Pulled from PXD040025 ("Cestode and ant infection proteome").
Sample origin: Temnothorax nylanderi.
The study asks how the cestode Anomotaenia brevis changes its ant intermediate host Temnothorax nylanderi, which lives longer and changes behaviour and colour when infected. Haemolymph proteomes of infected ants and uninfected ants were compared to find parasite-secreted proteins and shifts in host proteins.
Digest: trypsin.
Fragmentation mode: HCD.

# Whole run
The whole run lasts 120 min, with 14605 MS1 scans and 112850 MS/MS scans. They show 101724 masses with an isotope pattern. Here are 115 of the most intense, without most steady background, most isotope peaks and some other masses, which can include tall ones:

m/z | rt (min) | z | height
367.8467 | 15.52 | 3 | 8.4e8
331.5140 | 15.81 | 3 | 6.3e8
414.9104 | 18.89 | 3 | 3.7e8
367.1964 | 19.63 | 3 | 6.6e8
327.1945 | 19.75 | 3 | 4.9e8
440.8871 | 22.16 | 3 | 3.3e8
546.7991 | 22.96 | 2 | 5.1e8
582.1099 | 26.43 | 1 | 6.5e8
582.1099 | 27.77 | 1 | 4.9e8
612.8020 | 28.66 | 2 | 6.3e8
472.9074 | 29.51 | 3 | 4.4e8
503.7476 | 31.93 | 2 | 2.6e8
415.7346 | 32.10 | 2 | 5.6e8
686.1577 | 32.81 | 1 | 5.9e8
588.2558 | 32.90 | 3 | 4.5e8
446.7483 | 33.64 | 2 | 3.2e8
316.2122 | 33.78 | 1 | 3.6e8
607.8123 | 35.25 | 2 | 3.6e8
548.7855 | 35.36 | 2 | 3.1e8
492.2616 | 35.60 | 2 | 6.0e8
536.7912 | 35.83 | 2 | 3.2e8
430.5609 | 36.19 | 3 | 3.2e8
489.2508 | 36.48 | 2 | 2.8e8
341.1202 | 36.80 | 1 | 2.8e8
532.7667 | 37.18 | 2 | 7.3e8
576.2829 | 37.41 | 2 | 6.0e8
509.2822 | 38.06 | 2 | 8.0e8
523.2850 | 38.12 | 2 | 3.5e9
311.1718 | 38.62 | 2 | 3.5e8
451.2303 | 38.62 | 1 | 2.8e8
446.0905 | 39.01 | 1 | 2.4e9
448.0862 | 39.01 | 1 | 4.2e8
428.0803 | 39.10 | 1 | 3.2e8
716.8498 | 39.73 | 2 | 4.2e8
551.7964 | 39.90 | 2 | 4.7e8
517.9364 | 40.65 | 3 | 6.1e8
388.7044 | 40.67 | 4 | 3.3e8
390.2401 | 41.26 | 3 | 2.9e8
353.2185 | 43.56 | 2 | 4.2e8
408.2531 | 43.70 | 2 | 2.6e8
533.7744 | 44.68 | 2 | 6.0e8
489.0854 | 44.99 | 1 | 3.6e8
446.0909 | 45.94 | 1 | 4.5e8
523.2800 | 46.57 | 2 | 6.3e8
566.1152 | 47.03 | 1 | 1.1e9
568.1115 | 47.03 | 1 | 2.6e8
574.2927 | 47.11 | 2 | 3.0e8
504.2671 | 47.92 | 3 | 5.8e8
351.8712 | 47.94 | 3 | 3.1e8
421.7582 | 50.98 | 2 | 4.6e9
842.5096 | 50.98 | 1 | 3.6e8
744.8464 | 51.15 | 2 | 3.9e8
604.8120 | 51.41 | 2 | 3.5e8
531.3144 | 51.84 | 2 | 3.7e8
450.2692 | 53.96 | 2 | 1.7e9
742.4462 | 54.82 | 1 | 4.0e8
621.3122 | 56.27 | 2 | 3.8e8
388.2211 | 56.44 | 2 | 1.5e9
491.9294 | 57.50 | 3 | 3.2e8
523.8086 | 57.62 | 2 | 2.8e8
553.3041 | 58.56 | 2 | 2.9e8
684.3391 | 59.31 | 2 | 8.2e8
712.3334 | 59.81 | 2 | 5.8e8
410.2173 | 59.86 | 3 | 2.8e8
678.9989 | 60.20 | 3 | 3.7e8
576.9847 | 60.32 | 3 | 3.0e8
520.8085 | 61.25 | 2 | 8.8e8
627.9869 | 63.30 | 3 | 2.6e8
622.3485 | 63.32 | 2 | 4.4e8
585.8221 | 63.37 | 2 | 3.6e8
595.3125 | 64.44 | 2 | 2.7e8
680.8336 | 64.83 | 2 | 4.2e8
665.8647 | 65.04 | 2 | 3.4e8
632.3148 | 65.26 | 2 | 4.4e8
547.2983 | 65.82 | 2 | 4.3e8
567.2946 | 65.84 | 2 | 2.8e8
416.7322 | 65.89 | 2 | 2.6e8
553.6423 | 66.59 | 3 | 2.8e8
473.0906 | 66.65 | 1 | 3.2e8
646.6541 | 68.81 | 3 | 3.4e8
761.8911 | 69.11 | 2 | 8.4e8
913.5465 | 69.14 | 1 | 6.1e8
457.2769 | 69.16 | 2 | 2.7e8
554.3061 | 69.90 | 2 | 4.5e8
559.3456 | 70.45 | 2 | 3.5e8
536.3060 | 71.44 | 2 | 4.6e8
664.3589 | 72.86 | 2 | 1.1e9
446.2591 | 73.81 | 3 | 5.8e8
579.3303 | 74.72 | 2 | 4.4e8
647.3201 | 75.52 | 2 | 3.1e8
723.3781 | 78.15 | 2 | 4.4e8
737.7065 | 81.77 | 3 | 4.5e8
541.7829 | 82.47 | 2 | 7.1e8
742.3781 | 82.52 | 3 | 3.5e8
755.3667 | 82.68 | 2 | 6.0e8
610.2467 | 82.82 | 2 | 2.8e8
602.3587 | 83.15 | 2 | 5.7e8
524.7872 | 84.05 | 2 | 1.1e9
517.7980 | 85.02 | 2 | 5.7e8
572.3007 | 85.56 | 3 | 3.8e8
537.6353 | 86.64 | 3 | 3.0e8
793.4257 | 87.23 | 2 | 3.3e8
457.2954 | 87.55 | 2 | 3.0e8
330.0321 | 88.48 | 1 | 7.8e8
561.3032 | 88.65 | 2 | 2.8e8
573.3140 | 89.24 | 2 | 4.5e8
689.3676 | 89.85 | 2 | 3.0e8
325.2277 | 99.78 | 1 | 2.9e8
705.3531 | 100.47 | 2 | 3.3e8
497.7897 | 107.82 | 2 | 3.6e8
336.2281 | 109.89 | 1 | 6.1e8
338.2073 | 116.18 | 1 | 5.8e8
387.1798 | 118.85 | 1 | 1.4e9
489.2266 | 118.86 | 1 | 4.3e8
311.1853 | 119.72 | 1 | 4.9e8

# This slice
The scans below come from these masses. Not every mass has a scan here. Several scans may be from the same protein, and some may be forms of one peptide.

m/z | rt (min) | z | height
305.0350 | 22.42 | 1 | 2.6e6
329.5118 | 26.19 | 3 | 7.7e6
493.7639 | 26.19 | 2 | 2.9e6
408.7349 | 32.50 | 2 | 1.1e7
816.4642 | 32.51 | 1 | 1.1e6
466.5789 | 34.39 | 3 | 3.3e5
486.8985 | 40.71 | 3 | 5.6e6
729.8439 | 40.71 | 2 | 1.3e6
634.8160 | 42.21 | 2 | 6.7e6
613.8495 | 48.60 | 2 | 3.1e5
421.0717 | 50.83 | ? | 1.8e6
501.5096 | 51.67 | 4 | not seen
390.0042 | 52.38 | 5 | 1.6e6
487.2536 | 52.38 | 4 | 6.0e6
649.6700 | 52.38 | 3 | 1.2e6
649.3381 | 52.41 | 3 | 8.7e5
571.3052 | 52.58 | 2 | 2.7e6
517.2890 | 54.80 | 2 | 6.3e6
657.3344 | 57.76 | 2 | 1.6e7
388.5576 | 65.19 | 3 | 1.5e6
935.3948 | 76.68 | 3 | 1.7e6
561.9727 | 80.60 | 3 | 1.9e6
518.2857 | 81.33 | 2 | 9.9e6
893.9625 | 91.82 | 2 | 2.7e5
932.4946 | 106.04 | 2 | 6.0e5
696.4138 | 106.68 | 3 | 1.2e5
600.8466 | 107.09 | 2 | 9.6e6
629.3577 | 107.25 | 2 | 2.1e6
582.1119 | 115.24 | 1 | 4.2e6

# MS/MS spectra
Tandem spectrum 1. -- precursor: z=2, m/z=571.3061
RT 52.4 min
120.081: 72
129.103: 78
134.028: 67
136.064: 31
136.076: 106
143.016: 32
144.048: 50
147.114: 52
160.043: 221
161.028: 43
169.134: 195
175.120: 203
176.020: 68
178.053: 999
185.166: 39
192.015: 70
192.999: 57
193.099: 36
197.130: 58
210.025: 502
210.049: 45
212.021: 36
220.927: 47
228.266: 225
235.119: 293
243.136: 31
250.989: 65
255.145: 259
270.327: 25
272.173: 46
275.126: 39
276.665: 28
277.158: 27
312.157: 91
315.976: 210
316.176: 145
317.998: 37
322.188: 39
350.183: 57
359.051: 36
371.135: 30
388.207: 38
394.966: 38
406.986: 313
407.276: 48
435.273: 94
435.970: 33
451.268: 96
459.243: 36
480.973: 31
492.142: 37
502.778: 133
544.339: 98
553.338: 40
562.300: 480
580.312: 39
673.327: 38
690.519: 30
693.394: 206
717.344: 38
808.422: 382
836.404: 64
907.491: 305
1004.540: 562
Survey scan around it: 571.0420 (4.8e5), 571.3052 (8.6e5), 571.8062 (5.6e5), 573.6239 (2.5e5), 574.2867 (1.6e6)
Assignments: 136.076 Imm-Y, 175.120 y1+, 235.119 b2+, 312.157 int. PVD, 316.176 b3-H2O+, 451.268 y3+, 502.778 y8++, 562.300 b5+, 580.312 y4+, 673.327 b6-H2O+, 693.394 y5+, 717.344 int. PVDIEY, 808.422 y6+, 836.404 b7-H2O+, 907.491 y7+, 1004.540 y8+
What it could be:
- HPVDIEYIR (confident)
Source protein: Fatty acid synthase (LOC112463257, A0A6J1QTV7, Temnothorax curvispinosus)

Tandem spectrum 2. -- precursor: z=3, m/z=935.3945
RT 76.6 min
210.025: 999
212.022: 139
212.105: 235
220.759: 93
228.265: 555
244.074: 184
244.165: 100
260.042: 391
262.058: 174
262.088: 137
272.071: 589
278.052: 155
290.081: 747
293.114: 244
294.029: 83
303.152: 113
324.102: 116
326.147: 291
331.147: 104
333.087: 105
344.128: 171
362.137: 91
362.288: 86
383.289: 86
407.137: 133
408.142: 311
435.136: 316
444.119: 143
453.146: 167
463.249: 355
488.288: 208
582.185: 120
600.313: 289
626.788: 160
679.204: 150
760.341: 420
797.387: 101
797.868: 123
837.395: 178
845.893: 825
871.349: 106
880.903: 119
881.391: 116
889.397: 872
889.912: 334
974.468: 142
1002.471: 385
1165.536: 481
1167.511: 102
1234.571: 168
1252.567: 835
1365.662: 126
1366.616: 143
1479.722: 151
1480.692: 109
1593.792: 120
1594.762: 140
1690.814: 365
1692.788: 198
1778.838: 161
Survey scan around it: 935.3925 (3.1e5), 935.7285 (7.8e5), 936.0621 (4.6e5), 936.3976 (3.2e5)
Assignments: 212.105 int. PN, 262.088 a2+, 272.071 b2-H2O+, 290.081 b2+, 293.114 int. YE, 324.102 int. C(cam)Y, 326.147 int. PNN, 331.147 int. C(cam)GL, 333.087 int. DC(cam)G, 408.142 int. YED, 435.136 b3-H2O+, 453.146 b3+, 463.249 y5+, 582.185 b4+, 600.313 y6+, 626.788 y11++, 679.204 b5-H2O+, 760.341 y7+, 837.395 y15-NH3++, 845.893 y15++, 880.903 y16-NH3++, 974.468 y18++, 1002.471 y9+, 1165.536 y10+, 1167.511 y21-H2O++, 1252.567 y11+, 1365.662 y12+
What it could be:
- EC(cam)YEDC(cam)GLSPNNLSYLEC(cam)HGTGTK (confident)
Source protein: Fatty acid synthase (LOC112463257, A0A6J1QTV7, Temnothorax curvispinosus)

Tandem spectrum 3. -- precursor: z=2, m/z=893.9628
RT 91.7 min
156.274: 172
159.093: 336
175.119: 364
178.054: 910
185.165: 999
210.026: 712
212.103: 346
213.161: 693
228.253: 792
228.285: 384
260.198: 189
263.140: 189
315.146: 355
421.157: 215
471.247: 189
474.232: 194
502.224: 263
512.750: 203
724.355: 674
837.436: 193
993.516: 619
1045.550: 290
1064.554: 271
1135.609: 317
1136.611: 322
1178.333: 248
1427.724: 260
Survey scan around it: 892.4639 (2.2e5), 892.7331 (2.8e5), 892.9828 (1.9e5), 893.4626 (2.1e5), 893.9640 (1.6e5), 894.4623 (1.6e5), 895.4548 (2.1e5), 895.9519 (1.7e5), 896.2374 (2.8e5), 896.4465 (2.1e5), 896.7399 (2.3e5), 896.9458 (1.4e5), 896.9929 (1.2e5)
Assignments: 185.165 a2+, 213.161 b2+, 260.198 y2+, 724.355 y6+, 837.436 y7+, 993.516 y9+, 1064.554 y10+, 1135.609 y11+, 1136.611 y11+ isotope
What it could be:
- VIFGSM(ox)AAVGLGYEDIK at M+1 (fairly confident)
Source protein: Fatty acid synthase (LOC112463257, A0A6J1QTV7, Temnothorax curvispinosus)

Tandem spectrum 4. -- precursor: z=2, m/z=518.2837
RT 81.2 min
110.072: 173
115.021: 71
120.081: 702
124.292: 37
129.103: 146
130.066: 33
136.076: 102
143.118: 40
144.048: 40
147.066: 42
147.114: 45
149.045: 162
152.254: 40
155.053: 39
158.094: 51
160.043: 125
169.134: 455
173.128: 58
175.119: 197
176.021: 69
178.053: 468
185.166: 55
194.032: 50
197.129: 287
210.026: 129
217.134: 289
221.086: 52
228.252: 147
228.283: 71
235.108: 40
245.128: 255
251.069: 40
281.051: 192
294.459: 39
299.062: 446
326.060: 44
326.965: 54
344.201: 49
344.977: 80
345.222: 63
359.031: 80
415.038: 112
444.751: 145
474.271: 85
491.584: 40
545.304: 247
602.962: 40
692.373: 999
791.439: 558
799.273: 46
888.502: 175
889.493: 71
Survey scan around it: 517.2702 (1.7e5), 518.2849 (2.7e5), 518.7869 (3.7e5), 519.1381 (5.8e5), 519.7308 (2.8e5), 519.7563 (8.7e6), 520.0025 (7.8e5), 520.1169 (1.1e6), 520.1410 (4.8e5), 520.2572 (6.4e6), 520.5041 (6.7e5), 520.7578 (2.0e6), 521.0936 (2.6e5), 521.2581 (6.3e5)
Assignments: 120.081 Imm-F, 158.094 y1-NH3+, 169.134 int. PV-CO, 175.119 y1+, 197.129 int. PV, 217.134 a2+, 245.128 b2+, 344.201 b3+, 345.222 y3+, 444.751 y8++, 474.271 y4+, 545.304 y5+, 692.373 y6+, 791.439 y7+, 888.502 y8+
What it could be:
- FPVFAEAVR (confident)
Source protein: Fatty acid synthase (LOC112463257, A0A6J1QTV7, Temnothorax curvispinosus)

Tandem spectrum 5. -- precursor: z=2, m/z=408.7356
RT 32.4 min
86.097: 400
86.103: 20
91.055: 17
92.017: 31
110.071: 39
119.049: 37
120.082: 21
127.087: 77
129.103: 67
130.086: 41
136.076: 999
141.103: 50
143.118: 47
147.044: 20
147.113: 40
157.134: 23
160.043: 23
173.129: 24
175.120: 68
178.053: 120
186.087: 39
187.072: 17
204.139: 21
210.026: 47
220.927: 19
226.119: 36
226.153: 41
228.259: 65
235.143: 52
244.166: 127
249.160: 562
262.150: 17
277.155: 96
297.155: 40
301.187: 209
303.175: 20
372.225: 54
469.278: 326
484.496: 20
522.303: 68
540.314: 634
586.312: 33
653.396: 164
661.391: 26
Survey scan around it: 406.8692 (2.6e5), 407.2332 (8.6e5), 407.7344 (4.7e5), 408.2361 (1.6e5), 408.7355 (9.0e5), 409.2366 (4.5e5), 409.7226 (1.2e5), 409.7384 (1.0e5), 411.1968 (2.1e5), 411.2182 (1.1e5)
Assignments: 86.097 Imm-L/I, 129.103 y1-H2O+, 130.086 y1-NH3+, 136.076 Imm-Y, 147.113 y1+, 226.119 int. PAG, 226.153 y2-H2O+, 235.143 y5++, 244.166 y2+, 249.160 a2+, 262.150 y6-NH3++, 277.155 b2+, 297.155 int. APAG, 301.187 y3+, 372.225 y4+, 469.278 y5+, 540.314 y6+, 653.396 y7+
What it could be:
- YIAPAGPK (confident)
Source protein: Fatty acid synthase (LOC112463257, A0A6J1QTV7, Temnothorax curvispinosus)

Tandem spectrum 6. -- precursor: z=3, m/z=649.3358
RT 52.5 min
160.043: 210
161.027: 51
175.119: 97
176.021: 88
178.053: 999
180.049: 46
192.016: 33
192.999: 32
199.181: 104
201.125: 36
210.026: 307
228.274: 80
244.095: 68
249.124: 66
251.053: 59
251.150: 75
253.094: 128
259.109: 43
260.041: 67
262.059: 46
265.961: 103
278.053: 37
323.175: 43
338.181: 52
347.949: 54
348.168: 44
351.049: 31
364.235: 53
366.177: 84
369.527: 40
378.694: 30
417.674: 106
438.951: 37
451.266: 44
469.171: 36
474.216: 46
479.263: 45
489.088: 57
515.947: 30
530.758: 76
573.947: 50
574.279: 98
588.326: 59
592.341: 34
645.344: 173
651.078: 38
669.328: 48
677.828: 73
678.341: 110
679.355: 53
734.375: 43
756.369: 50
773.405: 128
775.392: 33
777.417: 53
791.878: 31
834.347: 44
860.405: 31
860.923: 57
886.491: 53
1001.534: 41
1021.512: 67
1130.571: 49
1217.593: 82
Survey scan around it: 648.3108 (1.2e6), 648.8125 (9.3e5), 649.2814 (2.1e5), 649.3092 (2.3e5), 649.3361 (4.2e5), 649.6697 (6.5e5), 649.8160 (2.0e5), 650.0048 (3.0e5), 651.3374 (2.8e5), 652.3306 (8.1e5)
Assignments: 175.119 y1+, 199.181 a2+, 323.175 y5++, 338.181 y2+, 364.235 b3+, 366.177 int. LHD, 378.694 y6-NH3++, 451.266 y3+, 469.171 int. HSED, 479.263 b4+, 530.758 b9++, 573.947 y14+++, 574.279 y14+++ isotope, 588.326 y4+, 592.341 b5+, 645.344 y5+, 669.328 y11-NH3++, 677.828 y11++, 734.375 y12++, 756.369 y6-NH3+, 773.405 y6+, 791.878 y13++, 860.405 y14++, 886.491 y7+, 1001.534 y8+, 1130.571 y9+, 1217.593 y10+
What it could be:
- LLHDIHSEDIQGHLYR (confident)
Source protein: Fatty acid synthase (LOC112463257, A0A6J1QTV7, Temnothorax curvispinosus)

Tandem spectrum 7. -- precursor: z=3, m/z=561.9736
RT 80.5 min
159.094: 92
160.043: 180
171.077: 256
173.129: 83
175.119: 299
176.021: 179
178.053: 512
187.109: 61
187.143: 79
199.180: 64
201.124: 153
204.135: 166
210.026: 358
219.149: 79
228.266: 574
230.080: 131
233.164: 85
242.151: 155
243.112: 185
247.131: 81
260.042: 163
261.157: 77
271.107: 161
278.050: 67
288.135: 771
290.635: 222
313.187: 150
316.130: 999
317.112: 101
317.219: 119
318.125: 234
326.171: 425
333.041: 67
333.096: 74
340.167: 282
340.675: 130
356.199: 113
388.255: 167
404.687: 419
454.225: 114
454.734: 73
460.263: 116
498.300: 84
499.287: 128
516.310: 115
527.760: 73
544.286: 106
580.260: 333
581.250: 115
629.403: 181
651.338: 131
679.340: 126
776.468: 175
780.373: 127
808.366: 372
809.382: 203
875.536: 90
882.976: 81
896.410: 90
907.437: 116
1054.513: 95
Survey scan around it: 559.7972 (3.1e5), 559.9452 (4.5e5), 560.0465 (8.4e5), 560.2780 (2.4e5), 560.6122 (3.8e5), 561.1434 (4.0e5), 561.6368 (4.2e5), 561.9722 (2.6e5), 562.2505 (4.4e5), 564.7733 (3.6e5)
Assignments: 187.109 y2-NH3+, 204.135 y2+, 242.151 int. AIG, 290.635 b5++, 313.187 int. LQA, 317.219 y3+, 340.167 b6++, 388.255 y4+, 404.687 b7++, 454.225 b8++, 499.287 y5-NH3+, 516.310 y5+, 527.760 b9++, 580.260 b5+, 629.403 y6+, 651.338 a6+, 679.340 b6+, 776.468 y7+, 780.373 a7+, 808.366 b7+, 875.536 y8+, 907.437 b8+, 1054.513 b9+
What it could be:
- GHRDNVEVFLQAIGK at M+1 (confident)
Source protein: Fatty acid synthase (LOC112463257, A0A6J1QTV7, Temnothorax curvispinosus)

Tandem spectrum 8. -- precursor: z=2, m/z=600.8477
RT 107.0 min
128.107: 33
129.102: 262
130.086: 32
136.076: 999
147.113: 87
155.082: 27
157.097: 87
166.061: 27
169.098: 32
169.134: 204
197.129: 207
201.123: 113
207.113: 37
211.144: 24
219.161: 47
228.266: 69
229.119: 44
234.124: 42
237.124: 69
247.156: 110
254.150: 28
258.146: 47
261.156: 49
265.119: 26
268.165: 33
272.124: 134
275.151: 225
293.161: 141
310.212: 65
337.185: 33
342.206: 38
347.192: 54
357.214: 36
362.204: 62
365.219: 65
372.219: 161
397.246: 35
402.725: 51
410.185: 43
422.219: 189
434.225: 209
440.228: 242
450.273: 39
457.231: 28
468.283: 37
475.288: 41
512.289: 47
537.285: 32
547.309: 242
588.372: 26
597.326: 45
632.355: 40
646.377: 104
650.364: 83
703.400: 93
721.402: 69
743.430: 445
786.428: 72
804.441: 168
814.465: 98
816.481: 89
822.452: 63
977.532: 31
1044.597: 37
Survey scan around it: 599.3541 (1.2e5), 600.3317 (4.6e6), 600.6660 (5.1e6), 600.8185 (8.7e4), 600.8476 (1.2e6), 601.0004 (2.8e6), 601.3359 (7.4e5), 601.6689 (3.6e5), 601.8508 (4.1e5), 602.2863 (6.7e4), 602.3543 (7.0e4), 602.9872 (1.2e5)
Assignments: 129.102 a2+, 130.086 y1-NH3+, 147.113 y1+, 157.097 b2+, 261.156 y2+, 272.124 b3+, 362.204 y3+, 475.288 y4+, 588.372 y5+, 703.400 y6+, 816.481 y7+, 1044.597 y9+
What it could be:
- GVDIIDILTNK (confident)
Source protein: Fatty acid synthase (LOC112463257, A0A6J1QTV7, Temnothorax curvispinosus)

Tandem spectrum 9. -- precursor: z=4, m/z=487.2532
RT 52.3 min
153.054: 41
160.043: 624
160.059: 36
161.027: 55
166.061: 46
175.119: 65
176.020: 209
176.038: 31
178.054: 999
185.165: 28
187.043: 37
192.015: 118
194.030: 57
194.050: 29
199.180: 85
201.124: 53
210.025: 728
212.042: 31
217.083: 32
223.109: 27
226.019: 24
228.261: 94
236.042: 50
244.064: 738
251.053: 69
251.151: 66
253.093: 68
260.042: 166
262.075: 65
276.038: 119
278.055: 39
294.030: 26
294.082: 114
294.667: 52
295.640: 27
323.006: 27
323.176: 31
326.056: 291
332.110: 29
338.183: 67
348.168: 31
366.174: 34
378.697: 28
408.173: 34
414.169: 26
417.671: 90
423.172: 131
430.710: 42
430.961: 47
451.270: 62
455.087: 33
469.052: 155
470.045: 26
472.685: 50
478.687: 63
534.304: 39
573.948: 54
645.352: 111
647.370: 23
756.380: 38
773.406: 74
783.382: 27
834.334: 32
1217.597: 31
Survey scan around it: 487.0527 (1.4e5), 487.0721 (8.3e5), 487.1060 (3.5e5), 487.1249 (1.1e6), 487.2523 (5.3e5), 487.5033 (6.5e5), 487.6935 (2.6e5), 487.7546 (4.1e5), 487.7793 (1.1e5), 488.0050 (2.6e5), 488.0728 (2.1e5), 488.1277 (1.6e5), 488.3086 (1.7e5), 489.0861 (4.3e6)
The same neutral mass as scan 6, in a different charge state and at about the same time. The peaks in common include that scan's y1+, y2+, y3+, y5+, y5++, y6+, y10+ and y14+++.
Assignments: 175.119 y1+, 199.180 a2+, 294.667 y4++, 323.176 y5++, 338.183 y2+, 378.697 y6-NH3++, 430.710 y14++++, 430.961 y14++++ isotope, 451.270 y3+, 573.948 y14+++, 645.352 y5+, 756.380 y6-NH3+, 773.406 y6+, 783.382 y13-NH3++, 1217.597 y10+
What it could be:
- LLHDIHSEDIQGHLYR (fairly confident)
Source protein: Fatty acid synthase (LOC112463257, A0A6J1QTV7, Temnothorax curvispinosus)

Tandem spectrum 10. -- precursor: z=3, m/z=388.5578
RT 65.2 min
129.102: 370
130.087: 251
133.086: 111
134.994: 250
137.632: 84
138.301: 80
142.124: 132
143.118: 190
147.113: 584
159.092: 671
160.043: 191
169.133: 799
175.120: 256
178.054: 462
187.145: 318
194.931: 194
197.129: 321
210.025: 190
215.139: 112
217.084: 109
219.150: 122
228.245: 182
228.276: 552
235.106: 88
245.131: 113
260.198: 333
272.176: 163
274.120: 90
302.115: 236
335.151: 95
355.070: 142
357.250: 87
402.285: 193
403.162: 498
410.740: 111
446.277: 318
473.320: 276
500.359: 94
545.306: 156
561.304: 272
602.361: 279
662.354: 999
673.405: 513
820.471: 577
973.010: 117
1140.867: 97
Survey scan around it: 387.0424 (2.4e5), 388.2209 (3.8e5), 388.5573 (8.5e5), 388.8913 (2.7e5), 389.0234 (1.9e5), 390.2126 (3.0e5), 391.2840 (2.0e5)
Relative to scan 4, this peptide measures about 128.10 Da heavier. The peaks in common include that scan's b2+. Shifted by that mass: scan 4's y3+ to 473.320 (y4+ here), y4+ to 602.361 (y5+ here), y5+ to 673.405 (y6+ here), y6+ to 820.471 (y7+ here).
Assignments: 129.102 y1-H2O+, 130.087 y1-NH3+, 147.113 y1+, 245.131 b2+, 402.285 y3+, 410.740 y7++, 473.320 y4+, 602.361 y5+, 673.405 y6+, 820.471 y7+
What it could be:
- FPVFAEAVRK (confident)
Source protein: Fatty acid synthase (LOC112463257, A0A6J1QTV7, Temnothorax curvispinosus)

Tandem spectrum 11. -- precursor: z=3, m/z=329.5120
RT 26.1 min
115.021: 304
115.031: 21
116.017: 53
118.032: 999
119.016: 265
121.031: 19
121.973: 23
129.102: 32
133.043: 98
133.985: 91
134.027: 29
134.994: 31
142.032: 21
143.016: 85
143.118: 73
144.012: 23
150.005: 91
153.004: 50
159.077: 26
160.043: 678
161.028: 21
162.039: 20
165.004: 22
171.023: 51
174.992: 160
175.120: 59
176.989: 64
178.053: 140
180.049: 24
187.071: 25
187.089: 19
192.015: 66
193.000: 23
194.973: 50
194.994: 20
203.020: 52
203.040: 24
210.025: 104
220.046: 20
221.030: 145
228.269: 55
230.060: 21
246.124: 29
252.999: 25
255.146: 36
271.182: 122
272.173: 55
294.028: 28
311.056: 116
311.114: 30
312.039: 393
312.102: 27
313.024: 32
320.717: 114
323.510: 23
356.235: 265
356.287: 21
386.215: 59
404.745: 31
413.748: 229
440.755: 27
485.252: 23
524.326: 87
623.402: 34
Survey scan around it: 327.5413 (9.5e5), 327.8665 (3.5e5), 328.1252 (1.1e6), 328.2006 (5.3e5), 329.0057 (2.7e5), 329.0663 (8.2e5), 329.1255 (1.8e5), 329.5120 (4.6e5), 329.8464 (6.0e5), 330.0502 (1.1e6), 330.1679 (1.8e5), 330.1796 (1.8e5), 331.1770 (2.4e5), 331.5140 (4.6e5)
Assignments: 133.043 a1+, 175.120 y1+, 255.146 y2-NH3+, 271.182 y4++, 272.173 y2+, 320.717 y5++, 323.510 precursor-H2O+++, 356.235 y6++, 404.745 y7-H2O++, 413.748 y7++, 524.326 y4-NH3+, 623.402 y5-NH3+
What it could be:
- C(cam)DAVLRPR (confident)
Source protein: Fatty acid synthase (LOC112463257, A0A6J1QTV7, Temnothorax curvispinosus)

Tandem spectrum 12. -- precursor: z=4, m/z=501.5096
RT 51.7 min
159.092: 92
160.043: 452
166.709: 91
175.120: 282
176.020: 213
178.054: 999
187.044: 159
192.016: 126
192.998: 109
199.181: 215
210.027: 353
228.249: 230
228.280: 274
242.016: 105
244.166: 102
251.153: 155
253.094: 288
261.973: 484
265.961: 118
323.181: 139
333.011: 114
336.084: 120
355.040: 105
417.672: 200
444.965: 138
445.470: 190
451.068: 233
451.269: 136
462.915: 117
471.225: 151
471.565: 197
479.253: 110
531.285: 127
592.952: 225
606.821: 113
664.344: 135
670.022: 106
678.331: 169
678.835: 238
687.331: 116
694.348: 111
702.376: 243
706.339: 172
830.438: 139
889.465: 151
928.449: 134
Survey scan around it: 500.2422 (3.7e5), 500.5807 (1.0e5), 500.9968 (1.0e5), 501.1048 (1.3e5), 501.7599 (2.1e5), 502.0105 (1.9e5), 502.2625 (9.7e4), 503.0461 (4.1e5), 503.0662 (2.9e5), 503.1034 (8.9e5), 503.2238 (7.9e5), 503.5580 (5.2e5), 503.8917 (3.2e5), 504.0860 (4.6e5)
Relative to scan 6, this peptide measures about 57.02 Da heavier. Shared peaks include that scan's b4+, y1+ and y3+. Shifted by that mass, divided by the ion's charge: that scan's y5+ to 702.376, y6+ to 830.438, y11++ to 706.339, y14+++ to 592.952.
Assignments: 175.120 y1+, 199.181 a2+, 323.181 y4++, 444.965 y14++++, 451.269 y3+, 471.225 y11+++, 479.253 b4+, 592.952 y14+++, 702.376 y5+, 706.339 y11++, 830.438 y6+
What it could be:
- LLHDIHSEDIQGH(cam)LYR (fairly confident)
Source protein: Fatty acid synthase (LOC112463257, A0A6J1QTV7, Temnothorax curvispinosus)

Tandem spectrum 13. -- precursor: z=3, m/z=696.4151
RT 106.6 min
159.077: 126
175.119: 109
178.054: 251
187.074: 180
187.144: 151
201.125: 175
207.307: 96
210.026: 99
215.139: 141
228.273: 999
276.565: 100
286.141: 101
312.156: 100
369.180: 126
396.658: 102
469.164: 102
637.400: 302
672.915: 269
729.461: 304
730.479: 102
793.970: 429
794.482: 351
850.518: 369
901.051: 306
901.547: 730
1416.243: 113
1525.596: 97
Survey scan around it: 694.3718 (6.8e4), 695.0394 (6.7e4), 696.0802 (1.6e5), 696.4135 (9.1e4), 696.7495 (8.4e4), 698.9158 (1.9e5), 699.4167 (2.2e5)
Assignments: 159.077 a2+, 175.119 y1+, 187.074 b2+, 187.144 int. TI-CO, 201.125 int. VT, 215.139 int. TI, 286.141 b3+, 369.180 b4-H2O+, 637.400 y11++, 672.915 y12++, 729.461 y13++, 793.970 y14++, 850.518 y15++, 901.051 y16++, 901.547 y16++ isotope
What it could be:
- DAVTIEIAPHGLLQAILRR at M+1 (fairly confident)
Source protein: Fatty acid synthase (LOC112463257, A0A6J1QTV7, Temnothorax curvispinosus)

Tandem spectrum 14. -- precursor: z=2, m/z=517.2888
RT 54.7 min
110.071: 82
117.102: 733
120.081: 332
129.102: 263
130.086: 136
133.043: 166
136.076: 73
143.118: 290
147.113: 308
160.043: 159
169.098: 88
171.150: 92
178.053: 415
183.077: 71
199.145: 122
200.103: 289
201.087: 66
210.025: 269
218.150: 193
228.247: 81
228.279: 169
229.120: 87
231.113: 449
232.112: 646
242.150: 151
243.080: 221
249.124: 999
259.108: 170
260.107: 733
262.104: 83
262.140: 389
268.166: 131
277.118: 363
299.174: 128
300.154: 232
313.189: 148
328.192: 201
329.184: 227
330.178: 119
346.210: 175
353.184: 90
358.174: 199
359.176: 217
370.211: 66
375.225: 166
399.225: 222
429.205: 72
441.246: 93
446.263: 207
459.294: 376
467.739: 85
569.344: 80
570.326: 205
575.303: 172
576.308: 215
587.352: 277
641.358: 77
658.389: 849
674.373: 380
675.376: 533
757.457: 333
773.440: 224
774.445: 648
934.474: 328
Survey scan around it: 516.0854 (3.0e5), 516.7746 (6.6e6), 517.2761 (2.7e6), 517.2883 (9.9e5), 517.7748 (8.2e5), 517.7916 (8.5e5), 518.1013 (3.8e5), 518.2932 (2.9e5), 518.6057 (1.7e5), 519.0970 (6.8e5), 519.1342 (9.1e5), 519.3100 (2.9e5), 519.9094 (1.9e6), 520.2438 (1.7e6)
Assignments: 120.081 Imm-F, 129.102 y1-H2O+, 130.086 y1-NH3+, 147.113 y1+, 218.150 y2+, 249.124 a2+, 259.108 b2-H2O+, 277.118 b2+, 299.174 int. VAQ, 313.189 int. AQL, 329.184 y3-NH3+, 346.210 y3+, 358.174 b3-H2O+, 370.211 int. QLQ, 441.246 int. AQLQ, 459.294 y4+, 570.326 y5-NH3+, 587.352 y5+, 641.358 y6-NH3+, 658.389 y6+, 757.457 y7+
What it could be:
- EFVAQLQAK (confident)
Source protein: Fatty acid synthase (LOC112463257, A0A6J1QTV7, Temnothorax curvispinosus)

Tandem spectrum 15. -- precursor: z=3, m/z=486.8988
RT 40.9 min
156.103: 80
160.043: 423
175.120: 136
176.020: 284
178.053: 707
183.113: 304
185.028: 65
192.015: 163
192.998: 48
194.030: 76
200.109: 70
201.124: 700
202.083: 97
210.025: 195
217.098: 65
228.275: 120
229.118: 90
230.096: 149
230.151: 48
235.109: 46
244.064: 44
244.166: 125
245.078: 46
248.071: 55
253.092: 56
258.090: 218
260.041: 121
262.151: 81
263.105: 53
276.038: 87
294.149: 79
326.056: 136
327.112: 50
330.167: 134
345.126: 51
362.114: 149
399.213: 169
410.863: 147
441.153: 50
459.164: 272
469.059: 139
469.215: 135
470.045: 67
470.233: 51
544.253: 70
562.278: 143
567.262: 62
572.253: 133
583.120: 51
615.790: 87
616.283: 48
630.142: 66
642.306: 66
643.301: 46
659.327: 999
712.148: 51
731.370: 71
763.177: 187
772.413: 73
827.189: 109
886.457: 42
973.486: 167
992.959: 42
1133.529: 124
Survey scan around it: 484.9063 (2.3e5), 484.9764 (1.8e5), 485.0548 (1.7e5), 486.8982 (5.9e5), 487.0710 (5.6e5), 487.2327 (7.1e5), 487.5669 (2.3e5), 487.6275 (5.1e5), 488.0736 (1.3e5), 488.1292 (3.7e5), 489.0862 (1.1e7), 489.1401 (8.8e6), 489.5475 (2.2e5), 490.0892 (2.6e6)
Assignments: 175.120 y1+, 200.109 y3++, 201.124 a2+, 229.118 b2+, 262.151 y2+, 327.112 int. PC(cam)S-H2O, 330.167 y5++, 345.126 int. PC(cam)S, 362.114 int. C(cam)SN, 399.213 y3+, 410.863 y10+++, 459.164 int. PC(cam)SN, 562.278 y4+, 567.262 y9++, 572.253 int. PC(cam)SNI, 615.790 y10++, 642.306 y5-NH3+, 659.327 y5+, 772.413 y6+, 886.457 y7+, 973.486 y8+, 1133.529 y9+
What it could be:
- EVPC(cam)SNIPYHSR (confident)
Source protein: Fatty acid synthase (LOC112463257, A0A6J1QTV7, Temnothorax curvispinosus)

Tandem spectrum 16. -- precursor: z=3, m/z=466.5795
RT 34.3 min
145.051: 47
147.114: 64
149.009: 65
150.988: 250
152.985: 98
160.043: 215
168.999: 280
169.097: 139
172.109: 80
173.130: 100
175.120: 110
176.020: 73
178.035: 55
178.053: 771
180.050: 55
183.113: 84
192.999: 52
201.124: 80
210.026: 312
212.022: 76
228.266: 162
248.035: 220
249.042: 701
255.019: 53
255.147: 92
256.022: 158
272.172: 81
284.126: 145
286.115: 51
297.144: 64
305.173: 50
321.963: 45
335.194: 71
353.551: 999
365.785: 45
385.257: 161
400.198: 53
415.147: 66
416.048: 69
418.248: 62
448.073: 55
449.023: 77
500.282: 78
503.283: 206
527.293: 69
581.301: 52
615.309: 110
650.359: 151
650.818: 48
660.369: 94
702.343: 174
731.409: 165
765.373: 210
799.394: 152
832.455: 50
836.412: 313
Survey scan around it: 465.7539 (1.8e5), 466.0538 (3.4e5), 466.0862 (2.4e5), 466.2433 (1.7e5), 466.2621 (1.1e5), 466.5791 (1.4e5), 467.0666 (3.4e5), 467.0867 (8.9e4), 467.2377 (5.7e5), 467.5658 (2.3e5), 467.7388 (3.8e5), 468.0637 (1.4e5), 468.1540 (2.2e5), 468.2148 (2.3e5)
Assignments: 175.120 y1+, 255.147 y2-NH3+, 272.172 y2+, 385.257 y3+, 400.198 y7++, 500.282 y4+, 527.293 b5+, 581.301 b6-NH3+, 615.309 y5+, 702.343 y6+, 799.394 y7+
What it could be:
- KINNGAPSDDLPR at M+1 (fairly confident)
Source protein: Fatty acid synthase (LOC112463257, A0A6J1QTV7, Temnothorax curvispinosus)

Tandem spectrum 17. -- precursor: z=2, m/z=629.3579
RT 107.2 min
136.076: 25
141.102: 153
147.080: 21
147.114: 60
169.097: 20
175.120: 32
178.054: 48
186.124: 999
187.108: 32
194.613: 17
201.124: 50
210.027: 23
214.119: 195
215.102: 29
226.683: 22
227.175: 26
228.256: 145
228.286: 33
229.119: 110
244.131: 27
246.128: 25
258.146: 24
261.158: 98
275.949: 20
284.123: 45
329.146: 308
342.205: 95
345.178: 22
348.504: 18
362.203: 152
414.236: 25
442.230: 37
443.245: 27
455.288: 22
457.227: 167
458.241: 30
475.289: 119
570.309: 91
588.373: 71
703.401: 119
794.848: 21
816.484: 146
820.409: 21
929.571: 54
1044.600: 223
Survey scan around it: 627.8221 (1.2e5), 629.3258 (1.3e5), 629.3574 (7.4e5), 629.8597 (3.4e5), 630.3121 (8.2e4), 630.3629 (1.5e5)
Against scan 8, this peptide measures about 57.02 Da heavier. Recurring here: that scan's y1+, y2+, y3+, y4+, y5+, y6+, y7+ and y9+. Shifted by that mass: that scan's b2+ to 214.119, b3+ to 329.146.
Assignments: 147.114 y1+, 186.124 a2+, 187.108 int. VD-CO, 201.124 int. DI-CO, 214.119 b2+, 215.102 int. VD, 227.175 int. II, 229.119 int. DI, 244.131 y2-NH3+, 261.158 y2+, 329.146 b3+, 342.205 int. DII, 345.178 y3-NH3+, 362.203 y3+, 414.236 a4+, 442.230 b4+, 455.288 int. IIDI, 475.289 y4+, 588.373 y5+, 703.401 y6+, 816.484 y7+, 929.571 y8+, 1044.600 y9+
What it could be:
- (cam)-GVDIIDILTNK (leaning)
Source protein: Fatty acid synthase (LOC112463257, A0A6J1QTV7, Temnothorax curvispinosus), if the peptide is right

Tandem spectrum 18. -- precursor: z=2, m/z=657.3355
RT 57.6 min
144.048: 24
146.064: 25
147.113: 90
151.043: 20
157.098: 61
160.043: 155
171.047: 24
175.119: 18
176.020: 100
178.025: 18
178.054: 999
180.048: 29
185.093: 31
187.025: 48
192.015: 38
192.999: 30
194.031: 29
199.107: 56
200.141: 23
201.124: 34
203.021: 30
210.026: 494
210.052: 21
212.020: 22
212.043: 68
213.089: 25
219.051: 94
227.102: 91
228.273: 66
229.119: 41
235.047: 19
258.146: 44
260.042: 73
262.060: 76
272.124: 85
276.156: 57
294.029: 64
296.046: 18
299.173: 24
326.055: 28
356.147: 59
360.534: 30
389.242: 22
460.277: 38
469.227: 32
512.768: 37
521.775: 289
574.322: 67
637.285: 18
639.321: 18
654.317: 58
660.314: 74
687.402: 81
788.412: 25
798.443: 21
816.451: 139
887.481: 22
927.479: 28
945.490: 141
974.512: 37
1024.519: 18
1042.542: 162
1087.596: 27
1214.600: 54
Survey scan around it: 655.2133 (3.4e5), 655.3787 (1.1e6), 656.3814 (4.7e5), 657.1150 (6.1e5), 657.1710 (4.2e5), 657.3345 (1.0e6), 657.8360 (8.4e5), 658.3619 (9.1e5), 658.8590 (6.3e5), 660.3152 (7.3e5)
Assignments: 147.113 y1+, 157.098 b2+, 258.146 y2-H2O+, 272.124 b3+, 276.156 y2+, 299.173 int. LNA, 356.147 int. PEE, 389.242 y3+, 460.277 y4+, 469.227 int. PEEL, 512.768 y9-H2O++, 521.775 y9++, 574.322 y5+, 687.402 y6+, 798.443 y7-H2O+, 816.451 y7+, 927.479 y8-H2O+, 945.490 y8+, 1042.542 y9+, 1214.600 y11+
What it could be:
- VGDPEELNAIEK (confident)
Source protein: Fatty acid synthase (LOC112463257, A0A6J1QTV7, Temnothorax curvispinosus)

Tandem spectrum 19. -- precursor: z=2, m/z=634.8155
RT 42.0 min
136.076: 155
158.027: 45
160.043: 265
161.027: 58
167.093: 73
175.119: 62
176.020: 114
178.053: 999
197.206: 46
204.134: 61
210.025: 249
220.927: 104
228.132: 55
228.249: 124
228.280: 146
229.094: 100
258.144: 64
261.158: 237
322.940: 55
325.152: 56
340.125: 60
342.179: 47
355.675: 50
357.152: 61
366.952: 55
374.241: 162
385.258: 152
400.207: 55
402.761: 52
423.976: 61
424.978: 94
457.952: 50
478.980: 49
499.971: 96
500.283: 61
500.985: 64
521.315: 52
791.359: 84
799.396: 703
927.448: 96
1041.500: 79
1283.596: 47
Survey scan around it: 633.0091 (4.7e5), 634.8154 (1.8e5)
Assignments: 175.119 y1+, 228.132 b2+, 325.152 b3-NH3+, 342.179 b3+, 357.152 int. NNGA, 385.258 y3+, 400.207 y7++, 500.283 y4+, 799.396 y7+, 927.448 y9+, 1041.500 y10+
What it could be:
- INNGAPSDDLPR (confident)
Source protein: Fatty acid synthase (LOC112463257, A0A6J1QTV7, Temnothorax curvispinosus)

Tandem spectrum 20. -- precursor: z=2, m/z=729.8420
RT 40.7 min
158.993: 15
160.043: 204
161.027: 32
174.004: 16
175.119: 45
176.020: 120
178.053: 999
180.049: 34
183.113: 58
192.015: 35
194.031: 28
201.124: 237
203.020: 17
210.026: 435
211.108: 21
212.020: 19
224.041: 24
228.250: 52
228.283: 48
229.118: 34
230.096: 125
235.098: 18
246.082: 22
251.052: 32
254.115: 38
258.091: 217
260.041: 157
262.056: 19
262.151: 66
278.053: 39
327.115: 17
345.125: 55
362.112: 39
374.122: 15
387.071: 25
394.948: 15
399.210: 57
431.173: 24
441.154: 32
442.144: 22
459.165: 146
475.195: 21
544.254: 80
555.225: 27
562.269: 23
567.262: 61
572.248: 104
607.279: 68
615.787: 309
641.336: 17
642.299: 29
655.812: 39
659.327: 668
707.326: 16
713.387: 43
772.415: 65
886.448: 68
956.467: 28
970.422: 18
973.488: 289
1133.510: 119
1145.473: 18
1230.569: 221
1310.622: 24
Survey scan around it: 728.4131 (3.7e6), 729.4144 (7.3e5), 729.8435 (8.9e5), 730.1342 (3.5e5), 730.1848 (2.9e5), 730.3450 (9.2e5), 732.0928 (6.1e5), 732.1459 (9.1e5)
Same neutral mass as scan 15, at another charge and at about the same time. Recurring here: scan 15's y4+, y5+, y6+, y7+, y8+, y9+, y9++ and y10++.
Assignments: 175.119 y1+, 201.124 a2+, 211.108 b2-H2O+, 229.118 b2+, 230.096 int. PC(cam)-CO, 258.091 int. PC(cam), 262.151 y2+, 327.115 int. PC(cam)S-H2O, 345.125 int. PC(cam)S, 362.112 int. C(cam)SN, 399.210 y3+, 459.165 int. PC(cam)SN, 475.195 int. C(cam)SNI, 555.225 b5-H2O+, 562.269 y4+, 567.262 y9++, 572.248 int. PC(cam)SNI, 607.279 y10-NH3++, 615.787 y10++, 642.299 y5-NH3+, 659.327 y5+, 772.415 y6+, 886.448 y7+, 956.467 y8-NH3+, 973.488 y8+, 1133.510 y9+, 1230.569 y10+
What it could be:
- EVPC(cam)SNIPYHSR (confident)
Source protein: Fatty acid synthase (LOC112463257, A0A6J1QTV7, Temnothorax curvispinosus)

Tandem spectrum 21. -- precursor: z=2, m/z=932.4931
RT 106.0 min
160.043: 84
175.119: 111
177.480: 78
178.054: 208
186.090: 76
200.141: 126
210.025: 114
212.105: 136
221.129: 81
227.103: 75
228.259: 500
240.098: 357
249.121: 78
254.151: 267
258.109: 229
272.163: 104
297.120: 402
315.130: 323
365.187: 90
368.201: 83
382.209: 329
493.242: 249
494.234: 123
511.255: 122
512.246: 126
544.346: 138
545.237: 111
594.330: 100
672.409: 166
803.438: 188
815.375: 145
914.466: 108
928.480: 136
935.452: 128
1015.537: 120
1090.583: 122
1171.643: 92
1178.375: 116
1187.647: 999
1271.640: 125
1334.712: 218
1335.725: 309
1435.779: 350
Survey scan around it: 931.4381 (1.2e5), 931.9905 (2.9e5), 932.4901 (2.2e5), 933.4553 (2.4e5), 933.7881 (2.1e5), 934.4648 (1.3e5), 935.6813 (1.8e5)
Assignments: 221.129 int. TF-CO, 240.098 b2-H2O+, 249.121 int. TF, 254.151 int. GIT-H2O, 258.109 b2+, 272.163 int. GIT, 297.120 b3-H2O+, 315.130 b3+, 511.255 b5-H2O+, 544.346 y5+, 594.330 y11++, 672.409 y6+, 803.438 y7+, 1090.583 y10+, 1187.647 y11+, 1334.712 y12+, 1335.725 y12+ isotope, 1435.779 y13+
What it could be:
- EQGITFPSSLMQGNLLK at M+1 (confident)
Source protein: Fatty acid synthase (LOC112463257, A0A6J1QTV7, Temnothorax curvispinosus)

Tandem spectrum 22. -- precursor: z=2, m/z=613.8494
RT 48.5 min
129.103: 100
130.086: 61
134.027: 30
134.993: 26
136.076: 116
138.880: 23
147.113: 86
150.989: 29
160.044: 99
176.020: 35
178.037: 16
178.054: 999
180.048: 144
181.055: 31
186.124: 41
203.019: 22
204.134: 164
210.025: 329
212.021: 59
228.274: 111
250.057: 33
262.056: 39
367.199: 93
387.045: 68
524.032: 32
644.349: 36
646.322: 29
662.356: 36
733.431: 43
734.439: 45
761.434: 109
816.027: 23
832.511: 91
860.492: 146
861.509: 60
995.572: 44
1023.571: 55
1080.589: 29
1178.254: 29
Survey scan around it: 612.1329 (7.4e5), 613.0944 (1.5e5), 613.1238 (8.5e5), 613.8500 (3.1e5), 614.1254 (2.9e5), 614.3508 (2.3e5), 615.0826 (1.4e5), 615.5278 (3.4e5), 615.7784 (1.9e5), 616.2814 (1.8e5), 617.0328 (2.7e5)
Assignments: 129.103 y1-H2O+, 130.086 y1-NH3+, 136.076 Imm-Y, 147.113 y1+, 186.124 y2-H2O+, 204.134 y2+, 367.199 y3+, 644.349 b5-H2O+, 662.356 b5+, 761.434 b6+, 832.511 a7+, 860.492 b7+, 995.572 y9-H2O+, 1023.571 b8+, 1080.589 b9+
What it could be:
- (cam)-RIYATVVYGK (tentative)
Source protein: Fatty acid synthase (LOC112463257, A0A6J1QTV7, Temnothorax curvispinosus), if the peptide is right

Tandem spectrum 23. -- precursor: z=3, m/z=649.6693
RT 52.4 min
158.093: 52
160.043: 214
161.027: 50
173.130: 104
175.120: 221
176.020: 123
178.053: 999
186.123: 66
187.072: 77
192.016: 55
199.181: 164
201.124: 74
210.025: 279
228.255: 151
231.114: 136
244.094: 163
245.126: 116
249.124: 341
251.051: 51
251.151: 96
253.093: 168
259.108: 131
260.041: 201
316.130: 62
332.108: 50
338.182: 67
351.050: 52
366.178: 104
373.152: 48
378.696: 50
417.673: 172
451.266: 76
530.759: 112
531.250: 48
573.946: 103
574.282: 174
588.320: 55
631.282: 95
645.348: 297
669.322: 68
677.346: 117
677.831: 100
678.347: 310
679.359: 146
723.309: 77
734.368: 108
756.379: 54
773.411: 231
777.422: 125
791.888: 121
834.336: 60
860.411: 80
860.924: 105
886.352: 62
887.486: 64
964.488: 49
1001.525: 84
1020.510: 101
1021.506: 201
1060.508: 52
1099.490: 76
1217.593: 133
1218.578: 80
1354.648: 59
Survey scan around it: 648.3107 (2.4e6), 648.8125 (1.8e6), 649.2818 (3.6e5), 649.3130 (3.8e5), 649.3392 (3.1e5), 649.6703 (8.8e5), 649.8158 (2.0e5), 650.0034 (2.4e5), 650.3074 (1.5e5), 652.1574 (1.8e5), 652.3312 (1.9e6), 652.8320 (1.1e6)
Assignments: 158.093 y1-NH3+, 175.120 y1+, 199.181 a2+, 332.108 int. SED, 338.182 y2+, 366.178 int. LHD, 378.696 y6-NH3++, 451.266 y3+, 530.759 b9++, 573.946 y14+++, 574.282 y14+++ isotope, 588.320 y4+, 645.348 y5+, 669.322 y11-NH3++, 677.831 y11++, 734.368 y12++, 756.379 y6-NH3+, 773.411 y6+, 791.888 y13++, 860.411 y14++, 1001.525 y8+, 1060.508 b9+, 1217.593 y10+, 1354.648 y11+
What it could be:
- LLHDIHSEDIQGHLYR at M+1 (confident)
Source protein: Fatty acid synthase (LOC112463257, A0A6J1QTV7, Temnothorax curvispinosus)

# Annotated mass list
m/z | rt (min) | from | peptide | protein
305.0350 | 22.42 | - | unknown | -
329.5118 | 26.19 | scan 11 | C(cam)DAVLRPR | Fatty acid synthase (A0A6J1QTV7)
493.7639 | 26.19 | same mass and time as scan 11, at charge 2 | C(cam)DAVLRPR | Fatty acid synthase (A0A6J1QTV7)
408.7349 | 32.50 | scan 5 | YIAPAGPK | Fatty acid synthase (A0A6J1QTV7)
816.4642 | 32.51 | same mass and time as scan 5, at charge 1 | YIAPAGPK | Fatty acid synthase (A0A6J1QTV7)
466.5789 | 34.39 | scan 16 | KINNGAPSDDLPR at M+1 | Fatty acid synthase (A0A6J1QTV7)
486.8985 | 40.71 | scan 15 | EVPC(cam)SNIPYHSR | Fatty acid synthase (A0A6J1QTV7)
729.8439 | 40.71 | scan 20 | EVPC(cam)SNIPYHSR | Fatty acid synthase (A0A6J1QTV7)
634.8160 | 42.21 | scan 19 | INNGAPSDDLPR | Fatty acid synthase (A0A6J1QTV7)
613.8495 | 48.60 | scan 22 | (cam)-RIYATVVYGK (uncertain) | Fatty acid synthase (A0A6J1QTV7), if the peptide is right
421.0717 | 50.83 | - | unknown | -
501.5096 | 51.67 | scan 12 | LLHDIHSEDIQGH(cam)LYR | Fatty acid synthase (A0A6J1QTV7)
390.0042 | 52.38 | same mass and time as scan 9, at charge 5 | LLHDIHSEDIQGHLYR | Fatty acid synthase (A0A6J1QTV7)
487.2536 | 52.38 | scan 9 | LLHDIHSEDIQGHLYR | Fatty acid synthase (A0A6J1QTV7)
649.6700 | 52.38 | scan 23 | LLHDIHSEDIQGHLYR at M+1 | Fatty acid synthase (A0A6J1QTV7)
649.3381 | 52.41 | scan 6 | LLHDIHSEDIQGHLYR | Fatty acid synthase (A0A6J1QTV7)
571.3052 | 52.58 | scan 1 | HPVDIEYIR | Fatty acid synthase (A0A6J1QTV7)
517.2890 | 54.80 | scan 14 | EFVAQLQAK | Fatty acid synthase (A0A6J1QTV7)
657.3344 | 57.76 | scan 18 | VGDPEELNAIEK | Fatty acid synthase (A0A6J1QTV7)
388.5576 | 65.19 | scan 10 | FPVFAEAVRK | Fatty acid synthase (A0A6J1QTV7)
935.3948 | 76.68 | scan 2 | EC(cam)YEDC(cam)GLSPNNLSYLEC(cam)HGTGTK | Fatty acid synthase (A0A6J1QTV7)
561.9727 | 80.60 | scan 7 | GHRDNVEVFLQAIGK at M+1 | Fatty acid synthase (A0A6J1QTV7)
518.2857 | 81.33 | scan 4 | FPVFAEAVR | Fatty acid synthase (A0A6J1QTV7)
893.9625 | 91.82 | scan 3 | VIFGSM(ox)AAVGLGYEDIK at M+1 | Fatty acid synthase (A0A6J1QTV7)
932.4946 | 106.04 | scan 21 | EQGITFPSSLMQGNLLK at M+1 | Fatty acid synthase (A0A6J1QTV7)
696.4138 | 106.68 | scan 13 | DAVTIEIAPHGLLQAILRR at M+1 | Fatty acid synthase (A0A6J1QTV7)
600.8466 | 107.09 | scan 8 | GVDIIDILTNK | Fatty acid synthase (A0A6J1QTV7)
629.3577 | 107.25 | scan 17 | (cam)-GVDIIDILTNK (uncertain) | Fatty acid synthase (A0A6J1QTV7), if the peptide is right
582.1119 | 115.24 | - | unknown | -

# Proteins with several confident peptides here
- Scans 1, 2, 3, 4, 5, 6, 7, 8, 9, 10, 11, 12, 13, 14, 15, 16, 18, 19, 20, 21 and 23: 17 peptides of Fatty acid synthase (LOC112463257, A0A6J1QTV7, Temnothorax curvispinosus). These scans cover residues 274-326, 427-439, 461-485, 533-561, 635-651, 680-688, 694-713, 775-793 and 808-822 of its 2411 residues. Scans 17 and 22 may belong here too.